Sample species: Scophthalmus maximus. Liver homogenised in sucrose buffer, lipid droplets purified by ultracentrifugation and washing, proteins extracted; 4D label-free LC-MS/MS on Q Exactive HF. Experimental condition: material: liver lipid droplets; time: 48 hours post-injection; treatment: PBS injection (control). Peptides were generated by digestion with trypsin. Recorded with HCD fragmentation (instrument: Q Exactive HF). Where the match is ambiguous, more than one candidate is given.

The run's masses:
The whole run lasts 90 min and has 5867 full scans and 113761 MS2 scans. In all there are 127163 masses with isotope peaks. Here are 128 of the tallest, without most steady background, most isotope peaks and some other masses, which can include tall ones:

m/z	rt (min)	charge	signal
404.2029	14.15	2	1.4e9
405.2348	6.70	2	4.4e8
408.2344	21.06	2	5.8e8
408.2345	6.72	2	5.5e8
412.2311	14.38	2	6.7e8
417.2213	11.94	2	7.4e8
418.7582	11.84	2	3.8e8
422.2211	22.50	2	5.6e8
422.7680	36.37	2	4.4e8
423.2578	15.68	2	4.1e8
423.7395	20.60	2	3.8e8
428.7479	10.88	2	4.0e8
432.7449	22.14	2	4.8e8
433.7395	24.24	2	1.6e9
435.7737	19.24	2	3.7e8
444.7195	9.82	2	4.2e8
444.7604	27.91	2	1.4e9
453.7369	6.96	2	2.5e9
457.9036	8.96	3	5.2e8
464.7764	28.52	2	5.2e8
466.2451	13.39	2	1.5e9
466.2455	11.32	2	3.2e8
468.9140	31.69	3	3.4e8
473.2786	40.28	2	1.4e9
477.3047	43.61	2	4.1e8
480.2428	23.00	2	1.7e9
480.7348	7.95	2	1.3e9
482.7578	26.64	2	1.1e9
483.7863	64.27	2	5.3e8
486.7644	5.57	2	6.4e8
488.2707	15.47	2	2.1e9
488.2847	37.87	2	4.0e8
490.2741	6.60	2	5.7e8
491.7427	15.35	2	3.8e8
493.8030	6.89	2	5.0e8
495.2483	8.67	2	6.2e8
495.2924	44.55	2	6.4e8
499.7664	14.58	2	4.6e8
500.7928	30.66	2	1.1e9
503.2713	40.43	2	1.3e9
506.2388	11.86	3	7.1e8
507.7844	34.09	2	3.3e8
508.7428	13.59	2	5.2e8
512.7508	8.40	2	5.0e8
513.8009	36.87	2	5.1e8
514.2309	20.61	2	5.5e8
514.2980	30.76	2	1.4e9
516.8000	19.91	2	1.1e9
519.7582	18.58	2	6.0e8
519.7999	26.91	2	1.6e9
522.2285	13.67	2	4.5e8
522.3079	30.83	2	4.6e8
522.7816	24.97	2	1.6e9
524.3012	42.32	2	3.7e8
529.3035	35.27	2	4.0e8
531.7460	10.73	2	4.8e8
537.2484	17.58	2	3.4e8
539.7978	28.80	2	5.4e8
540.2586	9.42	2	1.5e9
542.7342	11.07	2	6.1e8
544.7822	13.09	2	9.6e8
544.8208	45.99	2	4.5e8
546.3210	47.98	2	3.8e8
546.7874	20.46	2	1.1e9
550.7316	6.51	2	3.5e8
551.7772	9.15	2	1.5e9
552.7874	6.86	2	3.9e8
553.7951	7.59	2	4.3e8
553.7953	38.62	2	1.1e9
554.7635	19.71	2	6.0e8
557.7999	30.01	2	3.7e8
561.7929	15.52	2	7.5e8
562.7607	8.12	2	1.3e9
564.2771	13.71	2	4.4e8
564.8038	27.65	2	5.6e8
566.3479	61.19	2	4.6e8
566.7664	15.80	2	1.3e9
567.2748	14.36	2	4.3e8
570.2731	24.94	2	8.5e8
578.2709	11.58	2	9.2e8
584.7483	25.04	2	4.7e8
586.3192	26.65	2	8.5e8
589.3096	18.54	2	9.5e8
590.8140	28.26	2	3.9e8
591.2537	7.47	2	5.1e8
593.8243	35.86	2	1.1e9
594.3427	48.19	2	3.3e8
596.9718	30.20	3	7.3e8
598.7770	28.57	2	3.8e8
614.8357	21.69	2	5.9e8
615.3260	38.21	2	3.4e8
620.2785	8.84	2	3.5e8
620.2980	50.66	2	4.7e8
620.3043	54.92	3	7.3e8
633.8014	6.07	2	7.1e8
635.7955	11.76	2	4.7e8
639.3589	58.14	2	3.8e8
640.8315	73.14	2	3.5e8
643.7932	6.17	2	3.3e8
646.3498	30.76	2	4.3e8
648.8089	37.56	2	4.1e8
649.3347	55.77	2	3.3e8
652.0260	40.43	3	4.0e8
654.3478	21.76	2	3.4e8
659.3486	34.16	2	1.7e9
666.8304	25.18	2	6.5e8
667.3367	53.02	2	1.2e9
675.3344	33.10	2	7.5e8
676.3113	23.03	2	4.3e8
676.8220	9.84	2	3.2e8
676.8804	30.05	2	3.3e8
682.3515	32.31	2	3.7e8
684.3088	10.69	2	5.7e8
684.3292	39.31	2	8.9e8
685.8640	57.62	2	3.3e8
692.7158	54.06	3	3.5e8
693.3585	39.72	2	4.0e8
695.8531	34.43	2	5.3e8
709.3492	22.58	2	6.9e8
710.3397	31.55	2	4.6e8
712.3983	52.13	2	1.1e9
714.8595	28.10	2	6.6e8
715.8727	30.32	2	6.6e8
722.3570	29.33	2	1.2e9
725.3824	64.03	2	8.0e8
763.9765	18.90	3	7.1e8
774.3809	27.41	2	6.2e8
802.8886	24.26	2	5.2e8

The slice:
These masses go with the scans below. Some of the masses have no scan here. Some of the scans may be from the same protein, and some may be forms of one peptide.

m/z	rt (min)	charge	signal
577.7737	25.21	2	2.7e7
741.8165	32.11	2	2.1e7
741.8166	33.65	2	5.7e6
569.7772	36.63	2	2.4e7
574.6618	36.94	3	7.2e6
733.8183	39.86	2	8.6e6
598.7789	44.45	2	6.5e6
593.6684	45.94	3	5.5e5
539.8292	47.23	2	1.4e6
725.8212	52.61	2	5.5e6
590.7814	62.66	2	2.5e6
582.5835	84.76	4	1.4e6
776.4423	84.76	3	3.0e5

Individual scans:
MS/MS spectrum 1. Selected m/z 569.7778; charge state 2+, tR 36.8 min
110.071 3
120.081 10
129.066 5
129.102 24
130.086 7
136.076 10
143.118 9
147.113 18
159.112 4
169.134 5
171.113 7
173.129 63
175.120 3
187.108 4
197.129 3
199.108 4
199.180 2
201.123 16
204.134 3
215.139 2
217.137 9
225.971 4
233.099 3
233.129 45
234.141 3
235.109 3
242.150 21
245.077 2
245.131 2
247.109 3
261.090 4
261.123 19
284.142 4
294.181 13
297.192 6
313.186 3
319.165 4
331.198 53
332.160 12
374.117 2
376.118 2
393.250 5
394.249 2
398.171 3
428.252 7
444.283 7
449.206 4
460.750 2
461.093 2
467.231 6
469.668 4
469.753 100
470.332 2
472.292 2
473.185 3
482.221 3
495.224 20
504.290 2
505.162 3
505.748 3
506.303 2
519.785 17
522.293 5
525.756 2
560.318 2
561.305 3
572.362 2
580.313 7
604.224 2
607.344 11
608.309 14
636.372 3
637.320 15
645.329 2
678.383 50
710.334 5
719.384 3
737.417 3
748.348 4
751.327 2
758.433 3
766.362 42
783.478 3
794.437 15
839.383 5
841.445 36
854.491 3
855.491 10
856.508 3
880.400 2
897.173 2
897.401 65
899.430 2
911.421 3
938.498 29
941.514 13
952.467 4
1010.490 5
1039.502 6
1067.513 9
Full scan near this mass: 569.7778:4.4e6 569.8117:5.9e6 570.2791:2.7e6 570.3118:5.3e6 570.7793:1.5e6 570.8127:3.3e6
Ions assigned: 147.113 y1 +K, 294.181 y2 +F, 393.250 y3 +V, 522.293 y4 +E, 637.320 y5 +D, 319.165 y5^2, 766.362 y6 +E, 897.401 y7 +M, 449.206 y7^2, 1010.490 y8 +L, 505.748 y8^2, 1067.513 y9 +G, 129.066 b2 +AG, 242.150 b3 +L, 129.102 y1-H2O, 130.086 y1-NH3, 748.348 y6-H2O, 374.117 int EDE, 376.118 int MED, 505.162 int MEDE, 120.081 imm(F)
Leading candidate: AGLMEDEVFK (99%)
Likely co-fragmented peptide: SLPYAYIPSK (2+), giving 201.123 b2, 331.198 y3, 444.283 y4, 607.344 y5, 678.383 y6, 841.445 y7, 938.498 y8

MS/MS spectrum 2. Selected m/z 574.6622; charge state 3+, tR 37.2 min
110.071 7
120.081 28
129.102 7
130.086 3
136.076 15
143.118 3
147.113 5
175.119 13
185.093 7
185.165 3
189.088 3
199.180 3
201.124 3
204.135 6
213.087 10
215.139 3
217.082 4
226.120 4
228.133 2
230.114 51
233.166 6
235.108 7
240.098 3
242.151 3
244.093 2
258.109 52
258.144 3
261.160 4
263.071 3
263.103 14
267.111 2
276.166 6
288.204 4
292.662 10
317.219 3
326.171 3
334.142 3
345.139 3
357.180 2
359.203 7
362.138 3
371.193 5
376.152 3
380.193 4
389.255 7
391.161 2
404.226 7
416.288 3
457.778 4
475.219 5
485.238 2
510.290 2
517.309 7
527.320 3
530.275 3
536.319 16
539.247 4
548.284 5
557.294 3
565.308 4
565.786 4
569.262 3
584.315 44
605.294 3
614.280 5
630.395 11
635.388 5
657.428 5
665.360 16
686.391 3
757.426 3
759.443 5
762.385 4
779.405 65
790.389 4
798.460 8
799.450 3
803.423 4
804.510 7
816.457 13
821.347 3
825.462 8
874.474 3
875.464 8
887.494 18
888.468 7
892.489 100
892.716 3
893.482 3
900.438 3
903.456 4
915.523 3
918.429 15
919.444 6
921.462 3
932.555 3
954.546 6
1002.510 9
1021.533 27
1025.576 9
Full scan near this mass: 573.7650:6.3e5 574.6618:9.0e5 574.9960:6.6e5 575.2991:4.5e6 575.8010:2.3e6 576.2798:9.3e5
Ions assigned: 175.119 y1 +R, 359.203 y3 +PS, 584.315 y5 +PQ, 292.662 y5^2, 825.462 y8 +GAL, 635.388 b6, 798.460 b7 +Y, 954.546 b9 +VG, 1025.576 b10 +A, 404.226 y8-H2O^2, 199.180 a2, 110.071 imm(H), 136.076 imm(Y)
Leading candidate: ILHTVAYVGALPQPSR (98%)
Likely co-fragmented peptide: FDAGELITQR (2+), giving 263.103 b2, 334.142 b3, 391.161 b4, 517.309 y4, 630.395 y5, 816.457 y7, 887.494 y8

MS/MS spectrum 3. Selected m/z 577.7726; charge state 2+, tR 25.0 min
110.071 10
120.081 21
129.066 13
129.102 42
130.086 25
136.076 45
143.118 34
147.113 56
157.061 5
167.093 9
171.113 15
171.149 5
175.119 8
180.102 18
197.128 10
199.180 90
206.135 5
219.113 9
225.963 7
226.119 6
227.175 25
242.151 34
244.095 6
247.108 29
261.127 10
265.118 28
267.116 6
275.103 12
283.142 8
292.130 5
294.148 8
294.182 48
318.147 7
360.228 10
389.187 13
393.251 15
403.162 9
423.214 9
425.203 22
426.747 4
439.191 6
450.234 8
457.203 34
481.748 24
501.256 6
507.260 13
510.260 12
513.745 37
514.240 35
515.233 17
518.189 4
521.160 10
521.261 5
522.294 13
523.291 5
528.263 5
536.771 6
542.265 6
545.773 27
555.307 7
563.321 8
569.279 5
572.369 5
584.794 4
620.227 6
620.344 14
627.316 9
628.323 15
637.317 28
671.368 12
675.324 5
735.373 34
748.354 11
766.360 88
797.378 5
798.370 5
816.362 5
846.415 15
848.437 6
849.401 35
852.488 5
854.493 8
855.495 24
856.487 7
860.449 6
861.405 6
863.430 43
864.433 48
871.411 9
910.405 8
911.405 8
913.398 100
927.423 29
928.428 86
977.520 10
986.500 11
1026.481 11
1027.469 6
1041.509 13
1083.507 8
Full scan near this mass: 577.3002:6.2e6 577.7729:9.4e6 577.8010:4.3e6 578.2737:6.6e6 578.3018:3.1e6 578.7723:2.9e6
Relative to scan 1, this peptide measures about 15.99 Da heavier. The peaks in common include scan 1's b2, b3, y1, y2, y3, y4, y5 and y6. Shifted by that mass, divided by the ion's charge: that scan's y7 to 913.398, y7^2 to 457.203, y8 to 1026.481, y8^2 to 513.745, y9 to 1083.507.
Ions assigned: 147.113 y1 +K, 294.182 y2 +F, 393.251 y3 +V, 522.294 y4 +E, 637.317 y5 +D, 766.360 y6 +E, 913.398 y7 +M(ox), 457.203 y7^2, 1026.481 y8 +L, 513.745 y8^2, 1083.507 y9 +G, 129.066 b2 +AG, 242.151 b3 +L, 389.187 b4 +M(ox), 129.102 y1-H2O, 130.086 y1-NH3, 748.354 y6-H2O, 849.401 y7-CH4SO, 425.203 y7-CH4SO^2, 481.748 y8-CH4SO^2, 545.773 precursor-CH4SO^2, 318.147 int GLM(ox), 521.160 int M(ox)EDE, 120.081 imm(F)
Leading candidate: AGLM(ox)EDEVFK (99%)

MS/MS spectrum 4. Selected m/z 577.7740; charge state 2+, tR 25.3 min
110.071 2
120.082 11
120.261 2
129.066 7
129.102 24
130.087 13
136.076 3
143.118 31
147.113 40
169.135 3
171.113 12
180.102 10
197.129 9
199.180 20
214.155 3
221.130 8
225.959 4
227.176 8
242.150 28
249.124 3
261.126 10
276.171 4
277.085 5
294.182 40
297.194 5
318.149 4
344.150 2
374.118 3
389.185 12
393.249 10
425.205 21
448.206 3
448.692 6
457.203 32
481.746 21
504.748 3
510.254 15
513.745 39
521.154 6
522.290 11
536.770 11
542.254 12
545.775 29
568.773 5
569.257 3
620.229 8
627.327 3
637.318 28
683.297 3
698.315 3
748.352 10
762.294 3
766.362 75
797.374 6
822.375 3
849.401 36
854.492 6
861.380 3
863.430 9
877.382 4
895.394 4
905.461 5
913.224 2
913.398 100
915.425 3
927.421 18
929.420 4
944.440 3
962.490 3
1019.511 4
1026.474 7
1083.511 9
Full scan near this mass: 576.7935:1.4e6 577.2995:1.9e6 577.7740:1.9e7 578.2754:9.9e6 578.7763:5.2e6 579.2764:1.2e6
Same precursor as scan 3 and at about the same time. Recurring here: that scan's y4, y5, y6, y7, y7^2, y8, y8^2 and y9.
Ions assigned: 147.113 y1 +K, 294.182 y2 +F, 393.249 y3 +V, 522.290 y4 +E, 637.318 y5 +D, 766.362 y6 +E, 913.398 y7 +M(ox), 457.203 y7^2, 1026.474 y8 +L, 513.745 y8^2, 1083.511 y9 +G, 542.254 y9^2, 129.066 b2 +AG, 242.150 b3 +L, 389.185 b4 +M(ox), 762.294 b7 +EDE, 129.102 y1-H2O, 130.087 y1-NH3, 276.171 y2-H2O, 748.352 y6-H2O, 849.401 y7-CH4SO, 895.394 y7-H2O, 425.205 y7-CH4SO^2, 448.692 y7-NH3^2, 481.746 y8-CH4SO^2, 1019.511 y9-CH4SO, 510.254 y9-CH4SO^2, 944.440 b9-CH4SO, 214.155 a3, 545.775 precursor-CH4SO^2, 568.773 precursor-H2O^2, 569.257 precursor-NH3^2, 143.118 int GL-CO, 171.113 int GL, 261.126 int LM(ox), 277.085 int M(ox)E, 318.149 int GLM(ox), 374.118 int EDE, 521.154 int M(ox)EDE, 120.082 imm(F)
Leading candidate: AGLM(ox)EDEVFK (99%)

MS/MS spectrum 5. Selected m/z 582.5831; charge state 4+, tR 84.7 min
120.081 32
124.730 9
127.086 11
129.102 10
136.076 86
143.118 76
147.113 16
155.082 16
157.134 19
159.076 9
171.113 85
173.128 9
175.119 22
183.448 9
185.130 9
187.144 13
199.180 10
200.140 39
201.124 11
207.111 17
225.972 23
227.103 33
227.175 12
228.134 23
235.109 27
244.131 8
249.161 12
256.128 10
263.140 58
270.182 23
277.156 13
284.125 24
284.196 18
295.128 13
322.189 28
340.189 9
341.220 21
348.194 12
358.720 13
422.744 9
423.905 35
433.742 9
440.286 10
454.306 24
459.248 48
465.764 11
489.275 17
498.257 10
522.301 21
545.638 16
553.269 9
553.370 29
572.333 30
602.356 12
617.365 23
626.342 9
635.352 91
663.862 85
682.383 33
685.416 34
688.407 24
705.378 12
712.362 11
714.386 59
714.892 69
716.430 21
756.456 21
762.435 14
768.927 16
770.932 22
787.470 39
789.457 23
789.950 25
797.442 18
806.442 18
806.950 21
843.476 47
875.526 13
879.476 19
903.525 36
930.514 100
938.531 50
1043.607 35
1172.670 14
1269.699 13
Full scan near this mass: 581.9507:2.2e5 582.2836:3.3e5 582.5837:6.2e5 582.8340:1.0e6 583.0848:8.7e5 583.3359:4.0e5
Ions assigned: 175.119 y1 +R, 322.189 y2 +F, 459.248 y3 +H, 572.333 y4 +L, 685.416 y5 +L, 756.456 y6 +A, 843.476 y7 +S, 930.514 y8 +S, 465.764 y8^2, 1043.607 y9 +L, 522.301 y9^2, 1269.699 y11 +PE, 635.352 y11^2, 423.905 y11^3, 663.862 y12^2 +G, 714.386 y13^2 +T, 770.932 y14^2 +L, 806.442 y15^2 +A, 171.113 b2 +VA, 270.182 b3 +V, 440.286 b5 +GL, 553.370 b6 +L, 716.430 b7 +Y, 787.470 b8 +A, 626.342 y11-H2O^2, 705.378 y13-H2O^2, 797.442 y15-H2O^2, 879.476 y16-NH3^2, 143.118 a2, 127.086 int GP-CO, 155.082 int GP, 157.134 int AL-CO, 159.076 int TG, 173.128 int LS-CO, 185.130 int AL, 199.180 int LL-CO, 201.124 int LS, 207.111 int YA-CO, 227.103 int PE, 227.175 int LL, 228.134 int AVG, 235.109 int YA, 249.161 int LY-CO, 256.128 int TGP, 277.156 int LY, 284.125 int GPE, 284.196 int GLL, 340.189 int PEL, 341.220 int AVGL, 348.194 int LYA, 120.081 imm(F), 136.076 imm(Y), 714.892 y13^2 iso1, 806.950 y15^2 iso1
Leading candidate: VAVGLLYALTGPELSSALLHFR (99%)

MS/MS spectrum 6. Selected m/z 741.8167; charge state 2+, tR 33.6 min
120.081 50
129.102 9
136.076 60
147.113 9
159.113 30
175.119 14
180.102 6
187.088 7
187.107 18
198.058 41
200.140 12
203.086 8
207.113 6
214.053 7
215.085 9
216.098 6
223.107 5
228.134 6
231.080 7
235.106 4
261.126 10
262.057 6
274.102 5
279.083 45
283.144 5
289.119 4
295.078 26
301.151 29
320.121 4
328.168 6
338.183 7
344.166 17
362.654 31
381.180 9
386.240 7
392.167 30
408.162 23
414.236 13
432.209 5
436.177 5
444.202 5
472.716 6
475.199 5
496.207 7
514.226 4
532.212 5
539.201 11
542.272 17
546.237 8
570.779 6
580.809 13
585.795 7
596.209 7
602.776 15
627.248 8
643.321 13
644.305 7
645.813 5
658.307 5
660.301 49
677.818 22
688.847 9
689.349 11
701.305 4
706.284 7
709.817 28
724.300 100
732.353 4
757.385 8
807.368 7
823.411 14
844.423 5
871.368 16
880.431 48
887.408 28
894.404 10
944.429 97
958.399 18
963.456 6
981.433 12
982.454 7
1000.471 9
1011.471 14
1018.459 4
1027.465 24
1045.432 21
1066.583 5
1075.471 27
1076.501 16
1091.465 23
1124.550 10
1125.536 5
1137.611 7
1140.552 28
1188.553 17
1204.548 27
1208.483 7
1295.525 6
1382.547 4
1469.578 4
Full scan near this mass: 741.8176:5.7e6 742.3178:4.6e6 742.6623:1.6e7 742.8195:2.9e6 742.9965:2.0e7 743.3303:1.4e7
Ions assigned: 175.119 y1 +R, 338.183 y2 +Y, 542.272 y4 +GF, 643.321 y5 +T, 887.408 y7 +PM(ox), 944.429 y8 +G, 472.716 y8^2, 1075.471 y9 +M, 1188.553 y10 +L, 295.078 b2 +MM(diox), 408.162 b3 +L, 539.201 b4 +M, 823.411 y7-CH4SO, 880.431 y8-CH4SO, 1011.471 y9-CH4SO, 1124.550 y10-CH4SO, 709.817 precursor-CH4SO^2, 120.081 imm(F), 136.076 imm(Y)
Leading candidate: MM(diox)LMGPM(ox)TGFYR (55%); or M(diox)MLMGPM(ox)TGFYR (35%)
The site of the modification is ambiguous.

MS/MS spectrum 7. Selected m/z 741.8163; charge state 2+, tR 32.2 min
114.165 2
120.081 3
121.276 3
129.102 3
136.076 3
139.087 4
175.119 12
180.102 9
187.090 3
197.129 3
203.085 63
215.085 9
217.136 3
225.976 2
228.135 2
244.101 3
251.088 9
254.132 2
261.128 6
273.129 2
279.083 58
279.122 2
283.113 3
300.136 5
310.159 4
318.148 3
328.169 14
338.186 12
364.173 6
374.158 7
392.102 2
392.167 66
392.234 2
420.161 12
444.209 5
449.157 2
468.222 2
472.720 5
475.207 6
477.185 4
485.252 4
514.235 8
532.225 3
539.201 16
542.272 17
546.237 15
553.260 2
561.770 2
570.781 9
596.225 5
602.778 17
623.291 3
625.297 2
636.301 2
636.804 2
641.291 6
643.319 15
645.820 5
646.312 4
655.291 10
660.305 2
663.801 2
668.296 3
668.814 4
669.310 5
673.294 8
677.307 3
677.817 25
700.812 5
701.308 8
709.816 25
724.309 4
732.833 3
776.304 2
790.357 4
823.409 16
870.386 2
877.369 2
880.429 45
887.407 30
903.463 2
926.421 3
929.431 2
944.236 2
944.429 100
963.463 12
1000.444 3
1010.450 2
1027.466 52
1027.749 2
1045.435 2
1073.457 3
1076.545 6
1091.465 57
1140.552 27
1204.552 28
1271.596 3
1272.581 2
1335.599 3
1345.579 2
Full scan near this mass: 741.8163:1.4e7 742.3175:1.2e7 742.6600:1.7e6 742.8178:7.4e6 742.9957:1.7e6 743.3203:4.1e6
Ions assigned: 175.119 y1 +R, 338.186 y2 +Y, 485.252 y3 +F, 542.272 y4 +G, 643.319 y5 +T, 1091.465 y9, 546.237 y9^2, 1204.552 y10 +L, 602.778 y10^2, 1335.599 y11 +M, 668.296 y11^2, 279.083 b2 +M(ox)M, 392.167 b3 +L, 468.222 y3-NH3, 1073.457 y9-H2O, 215.085 b2-CH4SO, 328.169 b3-CH4SO, 374.158 b3-H2O, 251.088 a2, 364.173 a3, 709.816 precursor-CH4SO^2, 120.081 imm(F), 136.076 imm(Y)
Leading candidate: M(ox)MLM(diox)GPMTGFYR (55%); or M(ox)MLMGPM(diox)TGFYR (20%); or MMLM(diox)GPM(ox)TGFYR (5%); or other (20%)
The site of the modification is ambiguous.

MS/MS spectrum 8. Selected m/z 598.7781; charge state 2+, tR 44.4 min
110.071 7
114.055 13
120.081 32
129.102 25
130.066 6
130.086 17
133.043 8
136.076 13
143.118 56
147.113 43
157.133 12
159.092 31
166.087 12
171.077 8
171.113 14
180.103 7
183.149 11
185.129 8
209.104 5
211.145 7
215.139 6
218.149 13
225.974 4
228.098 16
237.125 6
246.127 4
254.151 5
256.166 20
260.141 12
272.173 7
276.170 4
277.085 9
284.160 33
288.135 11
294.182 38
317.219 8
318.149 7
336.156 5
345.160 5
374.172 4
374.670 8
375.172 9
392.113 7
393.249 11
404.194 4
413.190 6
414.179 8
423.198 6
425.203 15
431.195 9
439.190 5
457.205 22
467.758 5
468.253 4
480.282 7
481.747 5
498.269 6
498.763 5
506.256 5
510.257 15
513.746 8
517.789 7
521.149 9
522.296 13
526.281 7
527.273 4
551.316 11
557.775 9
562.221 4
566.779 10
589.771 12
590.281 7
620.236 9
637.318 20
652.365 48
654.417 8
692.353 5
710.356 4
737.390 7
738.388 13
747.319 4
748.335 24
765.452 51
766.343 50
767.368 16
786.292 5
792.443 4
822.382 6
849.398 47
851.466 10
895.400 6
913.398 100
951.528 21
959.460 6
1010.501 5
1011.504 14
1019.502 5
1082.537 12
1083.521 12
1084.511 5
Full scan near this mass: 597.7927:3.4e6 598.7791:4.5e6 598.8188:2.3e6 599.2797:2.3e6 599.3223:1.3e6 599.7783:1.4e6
Compared with scan 4, the neutral mass is about 42.01 Da heavier. Shared peaks include that scan's y1, y2, y3, y4, y5, y7, y7^2 and y8^2. Moved by the same mass: scan 4's b2 to 171.077, b3 to 284.160, b4 to 431.195.
Ions assigned: 147.113 y1 +K, 294.182 y2 +F, 393.249 y3 +V, 522.296 y4 +E, 637.318 y5 +D, 913.398 y7 +M(ox)E, 457.205 y7^2, 513.746 y8^2 +L, 114.055 b1 +(ac)-A, 171.077 b2 +G, 284.160 b3 +L, 431.195 b4 +M(ox), 129.102 y1-H2O, 130.086 y1-NH3, 276.170 y2-H2O, 375.172 y6-NH3^2, 849.398 y7-CH4SO, 425.203 y7-CH4SO^2, 481.747 y8-CH4SO^2, 1019.502 y9-CH4SO, 413.190 b4-H2O, 786.292 b7-H2O, 256.166 a3, 566.779 precursor-CH4SO^2, 589.771 precursor-H2O^2, 318.149 int GLM(ox), 392.113 int M(ox)ED, 120.081 imm(F)
Leading candidate: (ac)-AGLM(ox)EDEVFK (99%)

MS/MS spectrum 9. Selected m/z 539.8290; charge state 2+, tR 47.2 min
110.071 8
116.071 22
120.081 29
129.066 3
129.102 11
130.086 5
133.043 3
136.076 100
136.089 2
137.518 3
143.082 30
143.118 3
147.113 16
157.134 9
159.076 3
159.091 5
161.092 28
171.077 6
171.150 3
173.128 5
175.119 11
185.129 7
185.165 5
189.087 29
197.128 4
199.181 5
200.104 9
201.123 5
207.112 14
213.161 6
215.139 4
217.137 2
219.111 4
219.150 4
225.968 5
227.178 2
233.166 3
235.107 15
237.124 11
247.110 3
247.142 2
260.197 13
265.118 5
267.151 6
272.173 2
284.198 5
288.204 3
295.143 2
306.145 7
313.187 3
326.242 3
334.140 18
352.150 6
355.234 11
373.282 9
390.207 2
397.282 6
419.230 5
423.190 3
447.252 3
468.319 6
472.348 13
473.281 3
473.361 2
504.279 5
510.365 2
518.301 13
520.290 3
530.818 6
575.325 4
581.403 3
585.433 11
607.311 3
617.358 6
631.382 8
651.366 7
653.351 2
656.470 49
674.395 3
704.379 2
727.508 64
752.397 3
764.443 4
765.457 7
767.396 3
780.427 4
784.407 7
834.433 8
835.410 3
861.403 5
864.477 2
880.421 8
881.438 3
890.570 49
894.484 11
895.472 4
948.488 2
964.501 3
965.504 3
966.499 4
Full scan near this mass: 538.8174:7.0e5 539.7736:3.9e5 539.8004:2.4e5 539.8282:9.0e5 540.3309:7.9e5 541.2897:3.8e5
Ions assigned: 147.113 y1 +K, 260.197 y2 +L, 373.282 y3 +I, 472.348 y4 +V, 585.433 y5 +I, 656.470 y6 +A, 727.508 y7 +A, 890.570 y8 +Y, 189.087 b2 +ST, 352.150 b3 +Y, 423.190 b4 +A, 607.311 b6 +AI, 129.102 y1-H2O, 130.086 y1-NH3, 171.077 b2-H2O, 334.140 b3-H2O, 161.092 a2, 530.818 precursor-H2O^2, 143.082 int AA, 157.134 int AI-CO, 185.129 int AI, 185.165 int IV-CO, 207.112 int YA-CO, 213.161 int IV, 235.107 int YA, 237.124 int TY-CO, 247.110 int TY-H2O, 265.118 int TY, 284.198 int AIV, 306.145 int YAA, 326.242 int IVI, 355.234 int AAIV, 397.282 int AIVI, 419.230 int YAAI, 136.076 imm(Y)
Leading candidate: STYAAIVILK (99%)

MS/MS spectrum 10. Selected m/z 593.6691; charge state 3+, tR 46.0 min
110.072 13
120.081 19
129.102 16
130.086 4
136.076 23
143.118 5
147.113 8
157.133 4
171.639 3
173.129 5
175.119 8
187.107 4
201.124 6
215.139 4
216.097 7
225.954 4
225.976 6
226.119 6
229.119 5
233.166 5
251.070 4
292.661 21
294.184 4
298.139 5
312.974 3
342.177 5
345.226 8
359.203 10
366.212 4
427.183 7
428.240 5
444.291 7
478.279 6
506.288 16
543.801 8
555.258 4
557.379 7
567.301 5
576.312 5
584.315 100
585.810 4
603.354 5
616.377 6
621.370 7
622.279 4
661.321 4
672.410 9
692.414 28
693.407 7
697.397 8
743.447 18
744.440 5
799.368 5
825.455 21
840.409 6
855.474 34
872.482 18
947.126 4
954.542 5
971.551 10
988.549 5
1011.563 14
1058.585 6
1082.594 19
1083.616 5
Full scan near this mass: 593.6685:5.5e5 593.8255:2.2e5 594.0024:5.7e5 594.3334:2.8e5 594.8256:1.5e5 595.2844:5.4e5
Ions assigned: 175.119 y1 +R, 359.203 y3 +PS, 584.315 y5 +PQ, 292.661 y5^2, 697.397 y6 +L, 825.455 y8 +GA, 621.370 b5, 692.414 b6 +A, 855.474 b7 +Y, 428.240 b7^2, 954.542 b8 +V, 1011.563 b9 +G, 506.288 b9^2, 1082.594 b10 +A, 342.177 y3-NH3, 173.129 int TV-CO, 201.124 int TV, 226.119 int PQ, 110.072 imm(H), 136.076 imm(Y)
Leading candidate: ILH(cam)TVAYVGALPQPSR (45%); or (cam)-ILHTVAYVGALPQPSR (15%); or other (40%)
The site of the modification is ambiguous.

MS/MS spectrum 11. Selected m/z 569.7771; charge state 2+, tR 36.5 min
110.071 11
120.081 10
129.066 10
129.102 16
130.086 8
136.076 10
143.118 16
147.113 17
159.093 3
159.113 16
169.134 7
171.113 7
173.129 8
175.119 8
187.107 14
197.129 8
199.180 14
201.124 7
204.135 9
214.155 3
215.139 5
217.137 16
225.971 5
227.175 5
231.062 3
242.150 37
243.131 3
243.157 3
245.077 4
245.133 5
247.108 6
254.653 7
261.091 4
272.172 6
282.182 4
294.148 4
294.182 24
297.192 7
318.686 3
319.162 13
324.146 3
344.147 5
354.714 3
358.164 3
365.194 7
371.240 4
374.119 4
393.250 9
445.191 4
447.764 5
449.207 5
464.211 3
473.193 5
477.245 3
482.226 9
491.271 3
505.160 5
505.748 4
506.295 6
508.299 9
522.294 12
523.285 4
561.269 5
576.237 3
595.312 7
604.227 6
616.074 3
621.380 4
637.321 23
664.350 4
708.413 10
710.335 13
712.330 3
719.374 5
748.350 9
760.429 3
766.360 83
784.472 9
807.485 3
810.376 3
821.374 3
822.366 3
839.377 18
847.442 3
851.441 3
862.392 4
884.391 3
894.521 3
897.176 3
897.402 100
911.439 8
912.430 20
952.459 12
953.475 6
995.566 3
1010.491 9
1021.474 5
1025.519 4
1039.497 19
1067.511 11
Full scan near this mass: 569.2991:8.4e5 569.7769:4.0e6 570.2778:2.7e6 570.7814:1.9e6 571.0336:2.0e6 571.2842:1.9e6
The same precursor as scan 1 and at about the same time. Recurring here: that scan's y5, y5^2, y6, y7, y7^2, y8, y8^2 and y9.
Ions assigned: 147.113 y1 +K, 294.182 y2 +F, 393.250 y3 +V, 522.294 y4 +E, 637.321 y5 +D, 319.162 y5^2, 766.360 y6 +E, 897.402 y7 +M, 449.207 y7^2, 1010.491 y8 +L, 505.748 y8^2, 1067.511 y9 +G, 129.066 b2 +AG, 242.150 b3 +L, 129.102 y1-H2O, 130.086 y1-NH3, 748.350 y6-H2O, 214.155 a3, 561.269 precursor-NH3^2, 143.118 int GL-CO, 171.113 int GL, 217.137 int LM-CO, 245.077 int ED, 245.133 int LM, 261.091 int ME, 344.147 int DEV, 374.119 int EDE, 473.193 int EDEV, 505.160 int MEDE, 120.081 imm(F)
Leading candidate: AGLMEDEVFK (99%)

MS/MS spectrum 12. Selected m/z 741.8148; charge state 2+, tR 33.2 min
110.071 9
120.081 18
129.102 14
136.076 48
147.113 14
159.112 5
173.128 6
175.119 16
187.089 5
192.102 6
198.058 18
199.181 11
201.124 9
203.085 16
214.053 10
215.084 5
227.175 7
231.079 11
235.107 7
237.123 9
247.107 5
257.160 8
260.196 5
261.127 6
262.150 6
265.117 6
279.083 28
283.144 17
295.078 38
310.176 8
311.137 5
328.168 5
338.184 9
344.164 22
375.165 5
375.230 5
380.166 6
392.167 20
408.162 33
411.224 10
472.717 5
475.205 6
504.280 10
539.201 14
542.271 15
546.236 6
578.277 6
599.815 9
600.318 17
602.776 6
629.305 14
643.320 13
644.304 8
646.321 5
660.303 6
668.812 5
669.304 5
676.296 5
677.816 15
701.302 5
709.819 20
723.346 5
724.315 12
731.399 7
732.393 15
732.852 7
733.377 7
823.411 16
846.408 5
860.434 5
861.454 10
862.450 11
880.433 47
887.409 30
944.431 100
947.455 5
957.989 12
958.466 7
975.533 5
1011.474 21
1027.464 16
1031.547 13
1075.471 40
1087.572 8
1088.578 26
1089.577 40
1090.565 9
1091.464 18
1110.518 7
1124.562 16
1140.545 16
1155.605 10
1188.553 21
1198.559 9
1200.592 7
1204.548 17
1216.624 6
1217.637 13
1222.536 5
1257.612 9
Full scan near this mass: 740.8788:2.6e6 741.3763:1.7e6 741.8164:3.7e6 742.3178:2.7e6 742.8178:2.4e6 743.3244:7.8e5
Ions assigned: 175.119 y1 +R, 338.184 y2 +Y, 542.271 y4 +GF, 643.320 y5 +T, 887.409 y7 +PM(ox), 944.431 y8 +G, 472.717 y8^2, 1075.471 y9 +M, 1188.553 y10 +L, 676.296 y11^2 +M(diox), 295.078 b2 +MM(diox), 408.162 b3 +L, 539.201 b4 +M, 823.411 y7-CH4SO, 880.433 y8-CH4SO, 1011.474 y9-CH4SO, 1124.562 y10-CH4SO, 380.166 a3, 709.819 precursor-CH4SO^2, 120.081 imm(F), 136.076 imm(Y)
Leading candidate: MM(diox)LMGPM(ox)TGFYR (70%); or M(diox)MLMGPM(ox)TGFYR (15%)
The site of the modification is ambiguous.

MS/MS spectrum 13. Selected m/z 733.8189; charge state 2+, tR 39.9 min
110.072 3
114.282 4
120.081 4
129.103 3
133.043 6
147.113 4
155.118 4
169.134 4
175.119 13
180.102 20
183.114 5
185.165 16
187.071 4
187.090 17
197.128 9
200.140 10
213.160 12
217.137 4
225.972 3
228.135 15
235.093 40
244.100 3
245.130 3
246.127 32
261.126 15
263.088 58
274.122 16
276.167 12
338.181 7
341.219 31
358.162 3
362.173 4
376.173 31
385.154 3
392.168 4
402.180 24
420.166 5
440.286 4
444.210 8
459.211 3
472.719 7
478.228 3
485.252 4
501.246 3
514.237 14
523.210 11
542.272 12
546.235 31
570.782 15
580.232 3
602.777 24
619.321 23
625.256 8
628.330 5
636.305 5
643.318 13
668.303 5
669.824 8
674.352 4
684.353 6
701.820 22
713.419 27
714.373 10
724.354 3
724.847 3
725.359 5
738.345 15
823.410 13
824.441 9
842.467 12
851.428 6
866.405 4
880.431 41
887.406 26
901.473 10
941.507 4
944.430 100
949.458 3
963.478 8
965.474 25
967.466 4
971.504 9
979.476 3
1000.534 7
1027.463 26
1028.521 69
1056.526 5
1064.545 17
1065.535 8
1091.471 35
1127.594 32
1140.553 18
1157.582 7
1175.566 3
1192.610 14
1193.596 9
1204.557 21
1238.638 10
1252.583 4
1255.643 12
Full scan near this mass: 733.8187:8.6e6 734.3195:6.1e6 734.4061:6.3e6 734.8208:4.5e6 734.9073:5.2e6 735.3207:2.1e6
Ions assigned: 175.119 y1 +R, 338.181 y2 +Y, 485.252 y3 +F, 542.272 y4 +G, 643.318 y5 +T, 887.406 y7 +PM(ox), 444.210 y7^2, 944.430 y8 +G, 472.719 y8^2, 1091.471 y9 +M(ox), 546.235 y9^2, 1204.557 y10 +L, 602.777 y10^2, 668.303 y11^2 +M, 263.088 b2 +MM, 376.173 b3 +L, 523.210 b4 +M(ox), 580.232 b5 +G, 823.410 y7-CH4SO, 880.431 y8-CH4SO, 1027.463 y9-CH4SO, 514.237 y9-CH4SO^2, 1140.553 y10-CH4SO, 570.782 y10-CH4SO^2, 358.162 b3-H2O, 459.211 b4-CH4SO, 235.093 a2, 701.820 precursor-CH4SO^2, 392.168 int MLM(ox), 120.081 imm(F)
Leading candidate: MMLM(ox)GPM(ox)TGFYR (99%)
Likely co-fragmented peptide: C(cam)LQVNLLM(ox)SDTR (2+), giving 274.122 b2, 276.167 y2, 402.180 b3, 478.228 y4, 501.246 b4, 738.345 y6, 851.428 y7, 965.474 y8, 1064.545 y9

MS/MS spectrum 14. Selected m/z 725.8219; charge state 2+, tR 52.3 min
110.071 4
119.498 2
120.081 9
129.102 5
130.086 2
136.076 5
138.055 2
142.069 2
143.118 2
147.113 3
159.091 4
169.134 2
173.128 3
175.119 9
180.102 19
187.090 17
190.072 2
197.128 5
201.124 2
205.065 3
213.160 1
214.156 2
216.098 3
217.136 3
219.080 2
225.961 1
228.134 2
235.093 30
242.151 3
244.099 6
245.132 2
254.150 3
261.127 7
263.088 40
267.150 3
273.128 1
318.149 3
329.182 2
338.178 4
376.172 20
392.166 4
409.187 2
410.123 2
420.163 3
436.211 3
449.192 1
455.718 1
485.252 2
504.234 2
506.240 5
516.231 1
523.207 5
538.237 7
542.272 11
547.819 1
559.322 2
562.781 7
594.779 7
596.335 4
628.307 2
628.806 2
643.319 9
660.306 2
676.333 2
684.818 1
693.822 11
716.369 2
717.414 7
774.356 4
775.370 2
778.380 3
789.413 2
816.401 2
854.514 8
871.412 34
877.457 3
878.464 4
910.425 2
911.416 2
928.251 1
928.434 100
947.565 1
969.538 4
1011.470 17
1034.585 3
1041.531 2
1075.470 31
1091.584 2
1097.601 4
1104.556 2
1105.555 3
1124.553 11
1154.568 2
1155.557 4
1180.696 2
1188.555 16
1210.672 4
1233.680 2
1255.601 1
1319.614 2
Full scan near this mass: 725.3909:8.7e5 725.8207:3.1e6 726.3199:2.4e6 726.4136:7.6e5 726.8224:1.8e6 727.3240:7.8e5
Against scan 13, the neutral mass is about 15.99 Da lighter. Shared peaks include scan 13's b2, b3, b4, y1, y2, y3, y4 and y5. Shifted by that mass, divided by the ion's charge: that scan's y7 to 871.412, y7^2 to 436.211, y8 to 928.434, y9 to 1075.470, y9^2 to 538.237.
Ions assigned: 175.119 y1 +R, 338.178 y2 +Y, 485.252 y3 +F, 542.272 y4 +G, 643.319 y5 +T, 774.356 y6 +M, 871.412 y7 +P, 436.211 y7^2, 928.434 y8 +G, 1075.470 y9 +M(ox), 538.237 y9^2, 1188.555 y10 +L, 594.779 y10^2, 660.306 y11^2 +M, 263.088 b2 +MM, 376.172 b3 +L, 523.207 b4 +M(ox), 910.425 y8-H2O, 911.416 y8-NH3, 455.718 y8-H2O^2, 1011.470 y9-CH4SO, 506.240 y9-CH4SO^2, 1124.553 y10-CH4SO, 562.781 y10-CH4SO^2, 1255.601 y11-CH4SO, 516.231 b5-CH4SO, 235.093 a2, 693.822 precursor-CH4SO^2, 205.065 int M(ox)G, 217.136 int ML-CO, 245.132 int ML, 261.127 int LM(ox), 318.149 int LM(ox)G, 392.166 int MLM(ox), 120.081 imm(F), 136.076 imm(Y)
Leading candidate: MMLM(ox)GPMTGFYR (99%)

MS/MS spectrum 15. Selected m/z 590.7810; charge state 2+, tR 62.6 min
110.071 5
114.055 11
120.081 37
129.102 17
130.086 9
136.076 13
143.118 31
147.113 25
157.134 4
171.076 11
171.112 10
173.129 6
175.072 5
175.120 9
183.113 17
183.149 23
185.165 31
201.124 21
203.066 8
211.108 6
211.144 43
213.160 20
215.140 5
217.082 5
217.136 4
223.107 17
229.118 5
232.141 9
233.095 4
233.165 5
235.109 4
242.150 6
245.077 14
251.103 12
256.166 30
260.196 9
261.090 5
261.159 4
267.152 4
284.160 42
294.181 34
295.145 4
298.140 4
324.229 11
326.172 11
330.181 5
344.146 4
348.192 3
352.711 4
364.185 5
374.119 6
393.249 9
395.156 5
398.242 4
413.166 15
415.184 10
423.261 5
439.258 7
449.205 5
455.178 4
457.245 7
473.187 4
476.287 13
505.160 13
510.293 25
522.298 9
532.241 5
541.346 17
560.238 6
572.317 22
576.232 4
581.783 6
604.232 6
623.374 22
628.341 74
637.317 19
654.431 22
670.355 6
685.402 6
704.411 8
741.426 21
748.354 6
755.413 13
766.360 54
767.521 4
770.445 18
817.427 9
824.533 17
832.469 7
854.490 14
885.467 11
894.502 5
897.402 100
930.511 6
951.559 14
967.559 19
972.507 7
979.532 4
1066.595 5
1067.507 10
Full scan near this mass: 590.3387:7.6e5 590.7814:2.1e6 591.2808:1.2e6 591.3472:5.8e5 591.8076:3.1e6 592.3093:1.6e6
Compared with scan 8, this peptide measures about 15.99 Da lighter. Recurring here: scan 8's b1, b2, b3, y1, y2, y3 and y5. Shifted by that mass, divided by the ion's charge: that scan's y7 to 897.402, y7^2 to 449.205.
Ions assigned: 147.113 y1 +K, 294.181 y2 +F, 393.249 y3 +V, 637.317 y5 +DE, 766.360 y6 +E, 897.402 y7 +M, 449.205 y7^2, 1067.507 y9 +GL, 114.055 b1 +(ac)-A, 171.076 b2 +G, 284.160 b3 +L, 129.102 y1-H2O, 130.086 y1-NH3, 748.354 y6-H2O, 256.166 a3, 344.146 int DEV, 374.119 int EDE, 473.187 int EDEV, 505.160 int MEDE, 120.081 imm(F)
Leading candidate: (ac)-AGLMEDEVFK (99%)
Likely co-fragmented peptide: DELGILGPVIR (2+), giving 175.120 y1, 245.077 b2, 415.184 b4, 541.346 y5, 654.431 y6, 824.533 y8

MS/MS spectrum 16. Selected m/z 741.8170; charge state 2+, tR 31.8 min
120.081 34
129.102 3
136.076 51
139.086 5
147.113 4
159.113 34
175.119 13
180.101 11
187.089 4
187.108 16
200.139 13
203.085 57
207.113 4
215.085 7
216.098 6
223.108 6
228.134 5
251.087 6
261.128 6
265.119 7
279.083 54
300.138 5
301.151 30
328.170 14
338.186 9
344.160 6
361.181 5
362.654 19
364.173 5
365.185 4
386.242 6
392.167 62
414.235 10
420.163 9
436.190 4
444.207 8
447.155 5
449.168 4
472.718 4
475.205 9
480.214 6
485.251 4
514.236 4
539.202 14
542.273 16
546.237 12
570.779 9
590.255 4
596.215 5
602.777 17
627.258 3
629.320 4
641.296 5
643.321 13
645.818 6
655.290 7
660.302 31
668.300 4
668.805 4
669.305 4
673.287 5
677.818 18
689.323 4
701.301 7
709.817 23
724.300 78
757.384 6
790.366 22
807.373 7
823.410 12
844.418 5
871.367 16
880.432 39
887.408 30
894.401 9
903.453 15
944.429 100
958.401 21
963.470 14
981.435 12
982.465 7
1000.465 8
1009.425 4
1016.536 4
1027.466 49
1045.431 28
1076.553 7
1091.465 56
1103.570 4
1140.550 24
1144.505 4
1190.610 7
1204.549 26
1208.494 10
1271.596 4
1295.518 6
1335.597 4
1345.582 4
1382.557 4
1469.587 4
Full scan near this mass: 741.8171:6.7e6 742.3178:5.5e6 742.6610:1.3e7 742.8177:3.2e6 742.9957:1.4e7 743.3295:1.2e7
Relative to scan 13, the neutral mass is about 16.00 Da heavier. The peaks in common include scan 13's y3, y4, y5, y9, y9^2, y10, y10^2 and y11^2. Moved by the same mass: that scan's b2 to 279.083, b3 to 392.167.
Ions assigned: 175.119 y1 +R, 338.186 y2 +Y, 485.251 y3 +F, 542.273 y4 +G, 643.321 y5 +T, 1091.465 y9, 546.237 y9^2, 1204.549 y10 +L, 602.777 y10^2, 1335.597 y11 +M, 668.300 y11^2, 279.083 b2 +M(ox)M, 392.167 b3 +L, 215.085 b2-CH4SO, 328.170 b3-CH4SO, 251.087 a2, 364.173 a3, 709.817 precursor-CH4SO^2, 120.081 imm(F), 136.076 imm(Y), 668.805 y11^2 iso1, 669.305 y11^2 iso2
Leading candidate: M(ox)MLM(diox)GPMTGFYR (65%); or M(ox)MLMGPM(diox)TGFYR (20%); or other (15%)
The site of the modification is ambiguous.

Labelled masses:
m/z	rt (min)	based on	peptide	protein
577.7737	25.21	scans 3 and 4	AGLM(ox)EDEVFK	MGST1
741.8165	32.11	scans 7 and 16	M(ox)MLM(diox)GPMTGFYR (site uncertain)	MGST1
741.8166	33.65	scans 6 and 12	MM(diox)LMGPM(ox)TGFYR (site uncertain)	MGST1
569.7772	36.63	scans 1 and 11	AGLMEDEVFK	MGST1
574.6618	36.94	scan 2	ILHTVAYVGALPQPSR	a variant or close relative of MGST1
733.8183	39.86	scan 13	MMLM(ox)GPM(ox)TGFYR	MGST1
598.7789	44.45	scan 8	(ac)-AGLM(ox)EDEVFK	MGST1
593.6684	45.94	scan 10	ILH(cam)TVAYVGALPQPSR (only a guess)	a variant or close relative of MGST1, if the peptide is right
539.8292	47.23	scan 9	STYAAIVILK	MGST1
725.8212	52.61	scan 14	MMLM(ox)GPMTGFYR	MGST1
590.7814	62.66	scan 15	(ac)-AGLMEDEVFK	MGST1
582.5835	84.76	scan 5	VAVGLLYALTGPELSSALLHFR	a variant or close relative of MGST1
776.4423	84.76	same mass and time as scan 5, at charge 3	VAVGLLYALTGPELSSALLHFR	a variant or close relative of MGST1

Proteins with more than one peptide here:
- Scans 1, 2, 3, 4, 5, 6, 7, 8, 9, 11, 12, 13, 14, 15 and 16: 5 peptides of Microsomal glutathione S-transferase 1 (MGST1, A0A2U9BAV4) or of its close relatives. Scan 10 may belong here too.